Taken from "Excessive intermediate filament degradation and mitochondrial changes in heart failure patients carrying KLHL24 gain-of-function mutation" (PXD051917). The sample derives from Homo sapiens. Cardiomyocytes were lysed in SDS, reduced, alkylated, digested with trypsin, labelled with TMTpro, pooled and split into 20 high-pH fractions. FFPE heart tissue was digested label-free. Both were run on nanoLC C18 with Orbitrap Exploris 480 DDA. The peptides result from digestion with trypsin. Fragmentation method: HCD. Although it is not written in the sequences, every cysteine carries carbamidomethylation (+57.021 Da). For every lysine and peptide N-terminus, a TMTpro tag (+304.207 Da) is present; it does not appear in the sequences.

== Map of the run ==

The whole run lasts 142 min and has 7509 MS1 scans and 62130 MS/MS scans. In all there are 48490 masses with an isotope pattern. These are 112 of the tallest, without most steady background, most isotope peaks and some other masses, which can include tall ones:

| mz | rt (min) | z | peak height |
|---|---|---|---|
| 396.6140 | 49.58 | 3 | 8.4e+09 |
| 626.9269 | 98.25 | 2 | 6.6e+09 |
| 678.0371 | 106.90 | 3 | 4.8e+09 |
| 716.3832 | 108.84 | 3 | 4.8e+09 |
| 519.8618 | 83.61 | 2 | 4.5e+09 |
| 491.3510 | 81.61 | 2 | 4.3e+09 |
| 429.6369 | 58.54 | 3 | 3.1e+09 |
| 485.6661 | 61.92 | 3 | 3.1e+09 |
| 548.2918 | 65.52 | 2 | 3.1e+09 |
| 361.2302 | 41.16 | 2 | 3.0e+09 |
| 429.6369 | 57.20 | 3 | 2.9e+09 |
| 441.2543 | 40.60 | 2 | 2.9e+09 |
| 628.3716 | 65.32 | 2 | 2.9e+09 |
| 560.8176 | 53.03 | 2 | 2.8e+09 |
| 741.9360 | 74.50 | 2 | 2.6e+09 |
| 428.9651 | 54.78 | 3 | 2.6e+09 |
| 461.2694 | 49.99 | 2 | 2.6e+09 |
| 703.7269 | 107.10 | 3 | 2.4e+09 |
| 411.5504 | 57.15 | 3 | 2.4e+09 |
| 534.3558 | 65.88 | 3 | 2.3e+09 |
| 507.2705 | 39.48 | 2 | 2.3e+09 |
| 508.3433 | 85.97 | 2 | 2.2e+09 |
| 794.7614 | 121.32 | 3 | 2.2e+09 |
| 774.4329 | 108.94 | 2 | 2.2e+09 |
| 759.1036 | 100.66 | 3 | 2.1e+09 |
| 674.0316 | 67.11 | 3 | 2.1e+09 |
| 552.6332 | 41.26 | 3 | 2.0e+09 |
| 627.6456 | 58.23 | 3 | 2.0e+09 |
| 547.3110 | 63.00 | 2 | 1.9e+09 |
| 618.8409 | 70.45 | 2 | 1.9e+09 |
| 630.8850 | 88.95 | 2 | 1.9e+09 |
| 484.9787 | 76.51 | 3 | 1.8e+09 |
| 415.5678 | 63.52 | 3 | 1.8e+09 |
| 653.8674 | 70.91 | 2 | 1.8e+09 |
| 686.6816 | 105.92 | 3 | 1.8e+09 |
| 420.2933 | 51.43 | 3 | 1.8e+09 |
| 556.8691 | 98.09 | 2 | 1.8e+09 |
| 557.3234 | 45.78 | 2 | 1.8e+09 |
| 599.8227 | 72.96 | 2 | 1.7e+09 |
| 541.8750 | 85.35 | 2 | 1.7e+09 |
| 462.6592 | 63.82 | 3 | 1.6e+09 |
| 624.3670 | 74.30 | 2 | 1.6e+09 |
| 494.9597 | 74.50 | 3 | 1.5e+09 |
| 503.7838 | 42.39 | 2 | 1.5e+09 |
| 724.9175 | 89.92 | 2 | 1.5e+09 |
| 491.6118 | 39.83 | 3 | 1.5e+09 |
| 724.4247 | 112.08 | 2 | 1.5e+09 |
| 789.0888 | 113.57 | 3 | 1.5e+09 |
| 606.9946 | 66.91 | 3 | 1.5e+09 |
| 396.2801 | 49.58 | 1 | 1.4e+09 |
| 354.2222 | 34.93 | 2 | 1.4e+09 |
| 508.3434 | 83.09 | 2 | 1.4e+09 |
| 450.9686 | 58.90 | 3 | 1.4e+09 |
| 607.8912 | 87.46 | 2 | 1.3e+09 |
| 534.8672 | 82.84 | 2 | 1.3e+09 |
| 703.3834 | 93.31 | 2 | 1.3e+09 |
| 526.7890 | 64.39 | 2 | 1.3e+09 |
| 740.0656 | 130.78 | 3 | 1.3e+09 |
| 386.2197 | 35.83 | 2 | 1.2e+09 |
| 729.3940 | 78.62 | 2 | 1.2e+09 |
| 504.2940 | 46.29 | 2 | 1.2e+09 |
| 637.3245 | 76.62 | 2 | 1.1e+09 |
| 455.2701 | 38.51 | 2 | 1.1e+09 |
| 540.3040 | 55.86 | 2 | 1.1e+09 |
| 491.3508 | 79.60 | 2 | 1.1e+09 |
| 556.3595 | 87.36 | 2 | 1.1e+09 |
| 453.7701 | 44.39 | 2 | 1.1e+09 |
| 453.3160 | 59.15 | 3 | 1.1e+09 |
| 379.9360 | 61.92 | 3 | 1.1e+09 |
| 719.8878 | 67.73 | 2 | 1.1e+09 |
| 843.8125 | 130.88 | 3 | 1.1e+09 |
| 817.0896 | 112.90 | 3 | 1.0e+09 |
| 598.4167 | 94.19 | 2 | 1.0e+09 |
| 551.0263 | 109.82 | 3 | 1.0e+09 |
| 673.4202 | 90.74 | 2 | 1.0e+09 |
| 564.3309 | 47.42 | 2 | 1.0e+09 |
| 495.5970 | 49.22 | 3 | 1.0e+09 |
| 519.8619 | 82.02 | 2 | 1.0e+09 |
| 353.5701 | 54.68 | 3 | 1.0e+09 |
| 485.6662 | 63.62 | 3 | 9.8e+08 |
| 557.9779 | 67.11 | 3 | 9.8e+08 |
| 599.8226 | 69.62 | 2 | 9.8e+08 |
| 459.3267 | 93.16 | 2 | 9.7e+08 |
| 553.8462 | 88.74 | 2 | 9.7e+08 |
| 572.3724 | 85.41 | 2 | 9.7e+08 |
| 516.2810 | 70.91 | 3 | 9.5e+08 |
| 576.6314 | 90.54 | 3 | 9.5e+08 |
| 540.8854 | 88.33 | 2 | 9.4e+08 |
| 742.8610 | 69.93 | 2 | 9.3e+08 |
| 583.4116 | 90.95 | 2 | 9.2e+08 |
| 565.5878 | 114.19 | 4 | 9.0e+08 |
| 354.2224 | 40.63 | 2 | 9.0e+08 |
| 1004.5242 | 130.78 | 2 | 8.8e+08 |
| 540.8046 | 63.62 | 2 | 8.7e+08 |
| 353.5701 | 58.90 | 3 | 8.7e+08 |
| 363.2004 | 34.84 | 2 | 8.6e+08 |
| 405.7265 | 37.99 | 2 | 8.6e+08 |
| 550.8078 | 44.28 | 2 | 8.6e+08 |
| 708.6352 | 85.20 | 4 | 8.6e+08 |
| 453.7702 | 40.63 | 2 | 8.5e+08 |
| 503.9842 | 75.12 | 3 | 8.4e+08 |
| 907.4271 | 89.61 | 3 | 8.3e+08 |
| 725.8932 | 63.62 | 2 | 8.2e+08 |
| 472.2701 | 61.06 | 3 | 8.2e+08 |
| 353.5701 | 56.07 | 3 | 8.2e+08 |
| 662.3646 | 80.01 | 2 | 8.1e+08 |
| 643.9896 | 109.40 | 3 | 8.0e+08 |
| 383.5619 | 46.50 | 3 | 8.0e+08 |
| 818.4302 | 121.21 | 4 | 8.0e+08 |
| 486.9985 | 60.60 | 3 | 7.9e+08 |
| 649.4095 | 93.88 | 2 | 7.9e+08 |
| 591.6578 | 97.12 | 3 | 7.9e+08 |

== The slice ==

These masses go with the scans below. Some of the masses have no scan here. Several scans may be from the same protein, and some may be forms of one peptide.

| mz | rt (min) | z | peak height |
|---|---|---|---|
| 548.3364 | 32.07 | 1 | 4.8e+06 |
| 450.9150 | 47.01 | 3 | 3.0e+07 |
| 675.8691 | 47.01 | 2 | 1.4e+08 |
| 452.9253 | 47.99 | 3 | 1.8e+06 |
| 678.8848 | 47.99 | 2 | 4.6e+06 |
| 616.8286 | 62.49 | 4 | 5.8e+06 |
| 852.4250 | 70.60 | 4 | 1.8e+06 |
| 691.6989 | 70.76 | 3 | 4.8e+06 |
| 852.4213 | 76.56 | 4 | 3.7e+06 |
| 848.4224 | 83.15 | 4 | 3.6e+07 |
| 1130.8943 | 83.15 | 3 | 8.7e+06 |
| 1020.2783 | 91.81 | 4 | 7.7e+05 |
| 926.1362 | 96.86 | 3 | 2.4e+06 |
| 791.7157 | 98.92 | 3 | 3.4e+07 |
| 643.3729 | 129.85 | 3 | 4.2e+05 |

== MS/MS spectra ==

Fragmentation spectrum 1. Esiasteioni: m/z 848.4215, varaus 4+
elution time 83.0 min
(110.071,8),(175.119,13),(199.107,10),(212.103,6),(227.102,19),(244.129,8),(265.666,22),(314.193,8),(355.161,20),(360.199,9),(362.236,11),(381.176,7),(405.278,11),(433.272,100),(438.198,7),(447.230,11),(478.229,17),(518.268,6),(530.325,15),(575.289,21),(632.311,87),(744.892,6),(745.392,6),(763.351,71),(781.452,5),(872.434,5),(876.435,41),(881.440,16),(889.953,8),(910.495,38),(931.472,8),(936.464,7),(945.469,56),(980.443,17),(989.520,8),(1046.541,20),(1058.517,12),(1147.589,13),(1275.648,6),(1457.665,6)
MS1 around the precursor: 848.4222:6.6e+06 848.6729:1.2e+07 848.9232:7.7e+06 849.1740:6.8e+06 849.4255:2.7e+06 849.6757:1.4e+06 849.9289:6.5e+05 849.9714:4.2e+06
Ions assigned: 175.12: y1, 360.20: y4, 447.23: y5, 518.27: y6, 575.29: y7, 632.31: y8, 763.35: y9, 876.44: y10, 989.52: y11, 1046.54: y12, 1147.59: y13, 1275.65: y14, 362.24: b1, 433.27: b2, 530.33: b3, 781.45: b6, 910.50: b7, 744.89: b13^2, 881.44: b16^2, 945.47: b17^2, 1058.52: b19^2, 872.43: b16-H2O^2, 936.46: b17-H2O^2, 405.28: a2, 199.11: EP-CO internal, 227.10: EP internal, 355.16: EQP internal, 381.18: PPGE internal, 438.20: PGEPG internal, 478.23: PPPGE internal, 110.07: imm H, 745.39: b13^2 iso1
Top candidate: GAPPPGEPGLSHSGSEQPEQTGLLMGGASGGAR
Confidence in the match: 99%
Protein: Basal cell adhesion molecule (BCAM, P50895)

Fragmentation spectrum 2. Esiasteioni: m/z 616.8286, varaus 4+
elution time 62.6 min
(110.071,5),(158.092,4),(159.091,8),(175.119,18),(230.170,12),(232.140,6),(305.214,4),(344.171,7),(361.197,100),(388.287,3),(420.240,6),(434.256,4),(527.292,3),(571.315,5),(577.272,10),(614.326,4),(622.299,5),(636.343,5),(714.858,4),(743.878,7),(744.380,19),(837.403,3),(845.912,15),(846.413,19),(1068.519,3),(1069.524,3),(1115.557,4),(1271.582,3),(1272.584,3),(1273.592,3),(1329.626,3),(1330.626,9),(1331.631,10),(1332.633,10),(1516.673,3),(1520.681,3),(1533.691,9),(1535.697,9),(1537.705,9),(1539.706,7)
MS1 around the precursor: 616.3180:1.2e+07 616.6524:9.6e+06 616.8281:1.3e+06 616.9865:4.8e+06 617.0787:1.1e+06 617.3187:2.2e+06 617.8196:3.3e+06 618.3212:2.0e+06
Ions assigned: 175.12: y1, 527.29: y5, 614.33: y6, 434.26: b1, 571.32: b2, 158.09: y1-NH3, 110.07: imm H, 305.21: intact tag
Top candidate: EHPYKEEESISPGTPR
Confidence in the match: 85%
Protein: Alpha-protein kinase 2 (ALPK2, Q86TB3)

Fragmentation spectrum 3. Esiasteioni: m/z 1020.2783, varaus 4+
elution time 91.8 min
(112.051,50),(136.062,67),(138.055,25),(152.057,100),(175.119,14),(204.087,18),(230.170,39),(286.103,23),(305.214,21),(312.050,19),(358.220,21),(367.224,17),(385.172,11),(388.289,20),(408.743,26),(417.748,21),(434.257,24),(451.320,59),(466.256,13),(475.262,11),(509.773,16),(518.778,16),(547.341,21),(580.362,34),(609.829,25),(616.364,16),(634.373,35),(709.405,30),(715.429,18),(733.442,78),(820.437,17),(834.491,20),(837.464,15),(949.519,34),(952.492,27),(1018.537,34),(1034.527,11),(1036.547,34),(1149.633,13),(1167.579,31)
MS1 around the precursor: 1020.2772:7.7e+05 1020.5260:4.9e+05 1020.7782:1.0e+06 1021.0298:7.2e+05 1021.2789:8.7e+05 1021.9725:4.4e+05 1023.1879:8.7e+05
Ions assigned: 451.32: y1, 580.36: y2, 709.41: y3, 837.46: y4, 952.49: y5, 1167.58: y7, 434.26: b1, 547.34: b2, 634.37: b3, 733.44: b4, 834.49: b5, 949.52: b6, 1036.55: b7, 1149.63: b8, 820.44: y4-NH3, 616.36: b3-H2O, 715.43: b4-H2O, 1018.54: b7-H2O, 305.21: intact tag
Top candidate: ELSVTDSLSAASETGGKENVNNVSQDQEEK
Confidence in the match: 90%
Protein: Alpha-protein kinase 2 (ALPK2, Q86TB3)

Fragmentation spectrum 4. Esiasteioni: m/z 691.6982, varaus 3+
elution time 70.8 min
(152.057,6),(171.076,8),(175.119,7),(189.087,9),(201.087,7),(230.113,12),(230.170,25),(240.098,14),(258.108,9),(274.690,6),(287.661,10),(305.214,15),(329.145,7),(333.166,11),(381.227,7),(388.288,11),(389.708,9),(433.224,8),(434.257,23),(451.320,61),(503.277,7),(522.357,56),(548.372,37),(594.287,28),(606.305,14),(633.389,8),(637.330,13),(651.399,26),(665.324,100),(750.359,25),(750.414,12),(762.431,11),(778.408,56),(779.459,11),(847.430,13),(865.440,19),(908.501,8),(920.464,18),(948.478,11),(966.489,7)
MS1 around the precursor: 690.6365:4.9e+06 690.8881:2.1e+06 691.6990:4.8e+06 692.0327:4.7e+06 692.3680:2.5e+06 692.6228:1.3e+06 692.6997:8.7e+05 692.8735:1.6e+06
Ions assigned: 451.32: y1, 522.36: y2, 651.40: y3, 779.46: y4, 908.50: y5, 434.26: b1, 594.29: b2, 665.32: b3, 778.41: b4, 865.44: b5, 966.49: b6, 633.39: y3-H2O, 762.43: y4-NH3, 381.23: y4-H2O^2, 847.43: b5-H2O, 948.48: b6-H2O, 637.33: a3, 750.41: a4, 171.08: ST-H2O internal, 189.09: ST internal, 201.09: AE internal, 230.11: TQ internal, 240.10: EQ-H2O internal, 258.11: EQ internal, 329.15: QAE internal, 305.21: intact tag
Top candidate: ECAISTQAEQEAK
Confidence in the match: 99%
Protein: Alpha-protein kinase 2 (ALPK2, Q86TB3)

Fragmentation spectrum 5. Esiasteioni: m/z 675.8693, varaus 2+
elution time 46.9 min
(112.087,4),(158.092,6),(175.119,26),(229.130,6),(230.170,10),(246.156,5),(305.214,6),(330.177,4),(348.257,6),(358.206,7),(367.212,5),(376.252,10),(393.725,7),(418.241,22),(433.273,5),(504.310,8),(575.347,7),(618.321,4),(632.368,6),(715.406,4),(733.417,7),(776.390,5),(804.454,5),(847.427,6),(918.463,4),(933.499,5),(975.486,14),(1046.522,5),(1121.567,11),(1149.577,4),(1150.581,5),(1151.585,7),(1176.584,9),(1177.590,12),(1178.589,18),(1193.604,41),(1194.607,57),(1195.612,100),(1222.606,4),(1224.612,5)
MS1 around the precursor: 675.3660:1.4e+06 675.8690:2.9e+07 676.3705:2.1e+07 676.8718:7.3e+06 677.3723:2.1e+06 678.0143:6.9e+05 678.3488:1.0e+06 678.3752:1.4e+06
Ions assigned: 175.12: y1, 246.16: y2, 418.24: y4, 618.32: y6, 776.39: y8, 847.43: y9, 918.46: y10, 975.49: y11, 376.25: b1, 433.27: b2, 504.31: b3, 575.35: b4, 632.37: b5, 733.42: b6, 804.45: b7, 933.50: b8, 158.09: y1-NH3, 229.13: y2-NH3, 330.18: y3-NH3, 715.41: b6-H2O, 348.26: a1, 112.09: imm R-NH3, 305.21: intact tag
Top candidate: AGAAGTAEATAR
Confidence in the match: 99%
Protein: Basal cell adhesion molecule (BCAM, P50895)

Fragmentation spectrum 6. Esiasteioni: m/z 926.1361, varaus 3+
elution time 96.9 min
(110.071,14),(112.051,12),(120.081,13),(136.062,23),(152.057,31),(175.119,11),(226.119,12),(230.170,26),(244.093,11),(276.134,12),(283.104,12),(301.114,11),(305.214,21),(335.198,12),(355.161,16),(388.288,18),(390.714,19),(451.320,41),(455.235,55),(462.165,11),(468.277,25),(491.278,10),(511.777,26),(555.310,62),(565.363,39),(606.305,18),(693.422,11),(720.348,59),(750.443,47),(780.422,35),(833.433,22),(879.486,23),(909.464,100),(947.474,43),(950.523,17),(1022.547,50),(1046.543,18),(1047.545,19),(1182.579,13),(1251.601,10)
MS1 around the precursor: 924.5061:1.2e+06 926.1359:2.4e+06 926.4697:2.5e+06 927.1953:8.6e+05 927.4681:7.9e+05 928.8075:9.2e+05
Ions assigned: 451.32: y1, 565.36: y2, 693.42: y3, 750.44: y4, 879.49: y5, 950.52: y6, 468.28: b1, 555.31: b2, 780.42: b4, 909.46: b5, 1022.55: b6, 1182.58: b7, 1251.60: b8-H2O, 226.12: PQ internal, 355.16: PQE internal, 462.17: CSVD internal, 305.21: intact tag
Top candidate: YSPQEICSVDTELAEGQNK
Confidence in the match: 99%
Protein: Alpha-protein kinase 2 (ALPK2, Q86TB3)

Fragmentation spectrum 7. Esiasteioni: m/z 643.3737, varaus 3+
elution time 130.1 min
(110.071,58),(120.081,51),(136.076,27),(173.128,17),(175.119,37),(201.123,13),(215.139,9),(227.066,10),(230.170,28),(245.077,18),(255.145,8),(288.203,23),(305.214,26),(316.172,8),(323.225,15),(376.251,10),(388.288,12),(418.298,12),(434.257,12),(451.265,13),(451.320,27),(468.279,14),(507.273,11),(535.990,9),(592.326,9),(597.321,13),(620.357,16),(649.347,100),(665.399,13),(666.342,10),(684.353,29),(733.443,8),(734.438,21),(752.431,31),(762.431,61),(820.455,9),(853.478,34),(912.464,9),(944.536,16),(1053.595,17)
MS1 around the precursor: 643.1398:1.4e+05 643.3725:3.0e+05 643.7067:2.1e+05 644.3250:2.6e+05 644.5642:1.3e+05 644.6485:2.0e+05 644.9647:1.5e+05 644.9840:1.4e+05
Ions assigned: 175.12: y1, 288.20: y2, 451.27: y3, 665.40: y5, 752.43: y6, 853.48: y7, 1053.60: y9, 434.26: b1, 592.33: b3, 649.35: b4, 762.43: b5, 944.54: b7-H2O, 734.44: a5, 173.13: LS-CO internal, 201.12: LS internal, 215.14: LT internal, 136.08: imm Y, 305.21: intact tag
Top candidate: EASGLLSLTSTLYLR
Confidence in the match: 99%
Protein: Basal cell adhesion molecule (BCAM, P50895)

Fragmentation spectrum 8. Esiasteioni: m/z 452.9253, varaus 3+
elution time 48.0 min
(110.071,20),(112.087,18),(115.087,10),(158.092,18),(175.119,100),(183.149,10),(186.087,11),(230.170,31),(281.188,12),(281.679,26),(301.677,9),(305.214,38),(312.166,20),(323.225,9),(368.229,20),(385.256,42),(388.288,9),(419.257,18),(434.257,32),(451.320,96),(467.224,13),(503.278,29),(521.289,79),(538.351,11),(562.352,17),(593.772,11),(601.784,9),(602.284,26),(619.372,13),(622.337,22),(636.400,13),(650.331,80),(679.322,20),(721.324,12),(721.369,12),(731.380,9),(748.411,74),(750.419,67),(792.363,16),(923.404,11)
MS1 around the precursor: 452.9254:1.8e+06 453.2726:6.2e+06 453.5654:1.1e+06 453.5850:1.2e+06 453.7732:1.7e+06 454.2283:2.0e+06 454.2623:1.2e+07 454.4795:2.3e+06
Ions assigned: 451.32: y1, 636.40: y3, 434.26: b1, 521.29: b2, 650.33: b3, 721.37: b4, 562.35: y2-NH3, 281.68: y2-NH3^2, 619.37: y3-NH3, 503.28: b2-H2O, 622.34: a3, 305.21: intact tag
Top candidate: ESEAGQK
Confidence in the match: 95%
Protein: Alpha-protein kinase 2 (ALPK2, Q86TB3)

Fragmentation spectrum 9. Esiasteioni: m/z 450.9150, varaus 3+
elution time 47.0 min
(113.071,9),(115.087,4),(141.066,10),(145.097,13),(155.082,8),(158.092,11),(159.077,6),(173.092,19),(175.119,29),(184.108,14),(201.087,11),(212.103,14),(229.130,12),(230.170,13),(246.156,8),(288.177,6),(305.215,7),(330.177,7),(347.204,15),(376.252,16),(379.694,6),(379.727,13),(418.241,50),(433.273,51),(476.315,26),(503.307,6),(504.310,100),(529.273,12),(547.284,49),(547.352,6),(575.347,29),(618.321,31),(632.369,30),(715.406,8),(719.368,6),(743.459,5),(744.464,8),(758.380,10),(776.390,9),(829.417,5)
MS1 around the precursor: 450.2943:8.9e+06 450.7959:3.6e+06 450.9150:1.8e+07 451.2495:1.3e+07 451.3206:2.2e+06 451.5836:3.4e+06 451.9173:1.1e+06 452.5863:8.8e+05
The same neutral mass as scan 5, in a different charge state and at about the same time. Recurring here: scan 5's b3, b4, b5, y1, y2, y4, y6 and y8.
Ions assigned: 175.12: y1, 246.16: y2, 347.20: y3, 418.24: y4, 547.28: y5, 618.32: y6, 719.37: y7, 776.39: y8, 376.25: b1, 433.27: b2, 504.31: b3, 575.35: b4, 632.37: b5, 158.09: y1-NH3, 229.13: y2-NH3, 330.18: y3-NH3, 529.27: y5-H2O, 758.38: y8-H2O, 379.69: y8-H2O^2, 829.42: y9-H2O, 715.41: b6-H2O, 476.32: a3, 547.35: a4, 141.07: GT-H2O internal, 145.10: TA-CO internal, 155.08: TA-H2O internal, 159.08: GT internal, 173.09: TA internal, 201.09: AE internal, 305.22: intact tag
Top candidate: AGAAGTAEATAR
Confidence in the match: 99%
Protein: Basal cell adhesion molecule (BCAM, P50895)

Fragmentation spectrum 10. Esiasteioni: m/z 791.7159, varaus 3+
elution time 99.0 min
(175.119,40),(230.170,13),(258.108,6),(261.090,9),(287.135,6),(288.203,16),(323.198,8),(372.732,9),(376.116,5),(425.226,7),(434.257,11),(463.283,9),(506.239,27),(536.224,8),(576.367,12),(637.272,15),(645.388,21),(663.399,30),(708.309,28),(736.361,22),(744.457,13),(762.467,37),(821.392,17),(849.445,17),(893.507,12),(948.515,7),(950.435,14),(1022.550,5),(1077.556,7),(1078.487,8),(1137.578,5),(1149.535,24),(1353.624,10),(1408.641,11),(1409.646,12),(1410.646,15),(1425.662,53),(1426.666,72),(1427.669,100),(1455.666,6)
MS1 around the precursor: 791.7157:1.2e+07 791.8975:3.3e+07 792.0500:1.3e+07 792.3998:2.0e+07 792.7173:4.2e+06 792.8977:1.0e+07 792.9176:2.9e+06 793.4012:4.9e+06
Ions assigned: 175.12: y1, 536.22: y4, 637.27: y5, 708.31: y6, 821.39: y7, 950.44: y8, 1078.49: y9, 1149.54: y10, 463.28: b2, 576.37: b3, 663.40: b4, 762.47: b5, 893.51: b6, 1022.55: b7, 1137.58: b8, 645.39: b4-H2O, 744.46: b5-H2O, 287.14: SAQ internal, 376.12: MED internal
Top candidate: GTLSVMEDSAQEIATCNSR
Confidence in the match: 99%
Protein: Basal cell adhesion molecule (BCAM, P50895)
Further peaks fit a co-eluting peptide: EGMNIVEAMER (2+, m/z 791.90): 506.24: y4, 736.36: b4, 849.45: b5, 948.52: b6, 1077.56: b7

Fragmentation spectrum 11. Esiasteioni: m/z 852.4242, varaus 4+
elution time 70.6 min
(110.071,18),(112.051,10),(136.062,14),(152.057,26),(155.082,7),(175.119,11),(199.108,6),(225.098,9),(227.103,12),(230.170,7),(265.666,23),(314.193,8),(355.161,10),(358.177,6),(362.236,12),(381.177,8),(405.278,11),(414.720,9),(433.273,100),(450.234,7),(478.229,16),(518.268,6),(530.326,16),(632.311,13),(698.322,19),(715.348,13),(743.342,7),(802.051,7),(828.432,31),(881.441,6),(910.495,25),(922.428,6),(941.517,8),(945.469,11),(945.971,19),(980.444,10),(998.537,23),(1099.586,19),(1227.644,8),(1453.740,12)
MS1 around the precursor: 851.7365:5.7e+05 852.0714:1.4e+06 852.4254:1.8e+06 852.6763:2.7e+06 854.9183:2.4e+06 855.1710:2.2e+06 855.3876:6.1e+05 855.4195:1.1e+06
Compared with scan 1, the neutral mass is about 16.01 Da heavier. Shared peaks include scan 1's b2, b3, b7, b16^2, b17^2, y1, y6 and y8.
Ions assigned: 175.12: y1, 518.27: y6, 632.31: y8, 362.24: b1, 433.27: b2, 530.33: b3, 910.50: b7, 881.44: b16^2, 945.47: b17^2, 715.35: y9-CH4SO, 828.43: y10-CH4SO, 941.52: y11-CH4SO, 998.54: y12-CH4SO, 1099.59: y13-CH4SO, 1227.64: y14-CH4SO, 1453.74: y16-CH4SO, 922.43: y19-H2O^2, 405.28: a2, 155.08: PG internal, 199.11: EP-CO internal, 225.10: SH internal, 227.10: EP internal, 355.16: EQP internal, 381.18: PPGE internal, 478.23: PPPGE internal, 110.07: imm H, 945.97: b17^2 iso1
Top candidate: GAPPPGEPGLSHSGSEQPEQTGLLM(+15.99)GGASGGAR
Confidence in the match: 90%
Protein: Basal cell adhesion molecule (BCAM, P50895)

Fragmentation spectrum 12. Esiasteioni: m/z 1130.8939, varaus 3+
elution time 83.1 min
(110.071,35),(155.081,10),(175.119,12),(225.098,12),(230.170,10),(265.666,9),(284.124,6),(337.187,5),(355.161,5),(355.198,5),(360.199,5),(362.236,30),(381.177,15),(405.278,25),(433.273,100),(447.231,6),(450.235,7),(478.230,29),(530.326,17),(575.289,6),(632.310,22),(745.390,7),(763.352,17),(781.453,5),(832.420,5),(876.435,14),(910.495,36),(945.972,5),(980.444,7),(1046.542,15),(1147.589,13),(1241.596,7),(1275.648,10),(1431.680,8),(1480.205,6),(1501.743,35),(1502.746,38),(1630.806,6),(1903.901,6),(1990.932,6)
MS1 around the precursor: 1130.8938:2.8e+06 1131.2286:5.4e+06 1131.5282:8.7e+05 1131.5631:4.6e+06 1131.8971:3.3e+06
The same neutral mass as scan 1, in a different charge state and at about the same time. Recurring here: that scan's y5, y7, y8, y9, y10, y12, y13 and y14.
Ions assigned: 175.12: y1, 360.20: y4, 447.23: y5, 575.29: y7, 632.31: y8, 763.35: y9, 876.44: y10, 1046.54: y12, 1147.59: y13, 1275.65: y14, 1501.74: y16, 362.24: b1, 433.27: b2, 530.33: b3, 781.45: b6, 910.50: b7, 405.28: a2, 155.08: PG internal, 225.10: SH internal, 284.12: PGE internal, 355.16: EQP internal, 355.20: PGLS internal, 381.18: PPGE internal, 478.23: PPPGE internal, 110.07: imm H, 1502.75: y16 iso1
Top candidate: GAPPPGEPGLSHSGSEQPEQTGLLMGGASGGAR
Confidence in the match: 99%
Protein: Basal cell adhesion molecule (BCAM, P50895)

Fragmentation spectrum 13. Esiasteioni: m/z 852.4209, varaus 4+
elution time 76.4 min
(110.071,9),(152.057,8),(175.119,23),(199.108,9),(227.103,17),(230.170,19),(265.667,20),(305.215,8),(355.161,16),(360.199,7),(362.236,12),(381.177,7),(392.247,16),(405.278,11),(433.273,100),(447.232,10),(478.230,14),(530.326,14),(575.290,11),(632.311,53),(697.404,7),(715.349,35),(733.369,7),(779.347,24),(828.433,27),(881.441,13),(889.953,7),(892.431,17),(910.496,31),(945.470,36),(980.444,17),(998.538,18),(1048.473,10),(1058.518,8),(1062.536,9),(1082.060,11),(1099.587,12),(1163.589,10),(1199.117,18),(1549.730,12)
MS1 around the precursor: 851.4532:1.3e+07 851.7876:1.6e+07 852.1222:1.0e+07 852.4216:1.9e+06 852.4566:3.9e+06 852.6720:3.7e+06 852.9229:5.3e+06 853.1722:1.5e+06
Same precursor as scan 11, but 6 min later. The peaks in common include scan 11's b1, b2, b3, b7, b16^2, b17^2, y1 and y8.
Ions assigned: 175.12: y1, 360.20: y4, 447.23: y5, 575.29: y7, 632.31: y8, 779.35: y9, 892.43: y10, 1062.54: y12, 1163.59: y13, 362.24: b1, 433.27: b2, 530.33: b3, 910.50: b7, 881.44: b16^2, 945.47: b17^2, 1058.52: b19^2, 715.35: y9-CH4SO, 828.43: y10-CH4SO, 998.54: y12-CH4SO, 1099.59: y13-CH4SO, 405.28: a2, 199.11: EP-CO internal, 227.10: EP internal, 355.16: EQP internal, 381.18: PPGE internal, 478.23: PPPGE internal, 110.07: imm H, 305.22: intact tag
Top candidate: GAPPPGEPGLSHSGSEQPEQTGLLM(+15.99)GGASGGAR
Confidence in the match: 99%
Protein: Basal cell adhesion molecule (BCAM, P50895)

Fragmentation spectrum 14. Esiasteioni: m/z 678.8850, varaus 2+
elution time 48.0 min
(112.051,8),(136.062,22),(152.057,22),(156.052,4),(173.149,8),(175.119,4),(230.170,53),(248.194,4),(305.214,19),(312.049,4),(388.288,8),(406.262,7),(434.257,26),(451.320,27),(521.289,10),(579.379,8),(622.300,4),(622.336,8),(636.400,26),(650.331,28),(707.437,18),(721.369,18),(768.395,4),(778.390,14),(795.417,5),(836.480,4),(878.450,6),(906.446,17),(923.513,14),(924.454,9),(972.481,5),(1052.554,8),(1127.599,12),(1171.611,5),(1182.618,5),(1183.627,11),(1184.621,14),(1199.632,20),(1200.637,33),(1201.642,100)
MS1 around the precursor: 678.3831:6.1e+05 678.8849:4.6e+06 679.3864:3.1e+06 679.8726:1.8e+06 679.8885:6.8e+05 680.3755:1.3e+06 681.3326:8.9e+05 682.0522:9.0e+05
The same neutral mass as scan 8, in a different charge state and at about the same time. Shared peaks include that scan's b1, b2, b3, b4, y1 and y3.
Ions assigned: 451.32: y1, 579.38: y2, 636.40: y3, 707.44: y4, 836.48: y5, 923.51: y6, 434.26: b1, 521.29: b2, 650.33: b3, 721.37: b4, 778.39: b5, 906.45: b6, 406.26: a1, 622.34: a3, 878.45: a6, 305.21: intact tag
Top candidate: ESEAGQK
Confidence in the match: 99%
Protein: Alpha-protein kinase 2 (ALPK2, Q86TB3)

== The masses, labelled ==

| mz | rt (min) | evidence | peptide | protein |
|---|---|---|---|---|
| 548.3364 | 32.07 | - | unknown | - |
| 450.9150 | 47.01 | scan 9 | AGAAGTAEATAR | BCAM |
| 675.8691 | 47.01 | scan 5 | AGAAGTAEATAR | BCAM |
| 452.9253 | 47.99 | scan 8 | ESEAGQK | ALPK2 |
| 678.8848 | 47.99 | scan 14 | ESEAGQK | ALPK2 |
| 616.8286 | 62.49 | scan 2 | EHPYKEEESISPGTPR | ALPK2 |
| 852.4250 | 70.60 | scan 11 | GAPPPGEPGLSHSGSEQPEQTGLLM(+15.99)GGASGGAR | BCAM |
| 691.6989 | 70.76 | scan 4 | ECAISTQAEQEAK | ALPK2 |
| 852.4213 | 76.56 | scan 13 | GAPPPGEPGLSHSGSEQPEQTGLLM(+15.99)GGASGGAR | BCAM |
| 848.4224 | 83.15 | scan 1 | GAPPPGEPGLSHSGSEQPEQTGLLMGGASGGAR | BCAM |
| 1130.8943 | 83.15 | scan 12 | GAPPPGEPGLSHSGSEQPEQTGLLMGGASGGAR | BCAM |
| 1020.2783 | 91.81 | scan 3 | ELSVTDSLSAASETGGKENVNNVSQDQEEK | ALPK2 |
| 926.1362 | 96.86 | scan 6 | YSPQEICSVDTELAEGQNK | ALPK2 |
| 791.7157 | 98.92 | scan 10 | GTLSVMEDSAQEIATCNSR | BCAM |
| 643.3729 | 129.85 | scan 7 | EASGLLSLTSTLYLR | BCAM |

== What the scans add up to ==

- Scans 1, 5, 7, 9, 10, 11, 12 and 13: 4 peptides of Basal cell adhesion molecule (BCAM, P50895). These scans cover residues 129-140, 157-175, 211-225 and 586-618 of its 628 residues.
- Scans 2, 3, 4, 6, 8 and 14: 5 peptides of Alpha-protein kinase 2 (ALPK2, Q86TB3). These scans cover residues 144-159, 601-613, 830-848, 1350-1379 and 2054-2060 of its 2170 residues.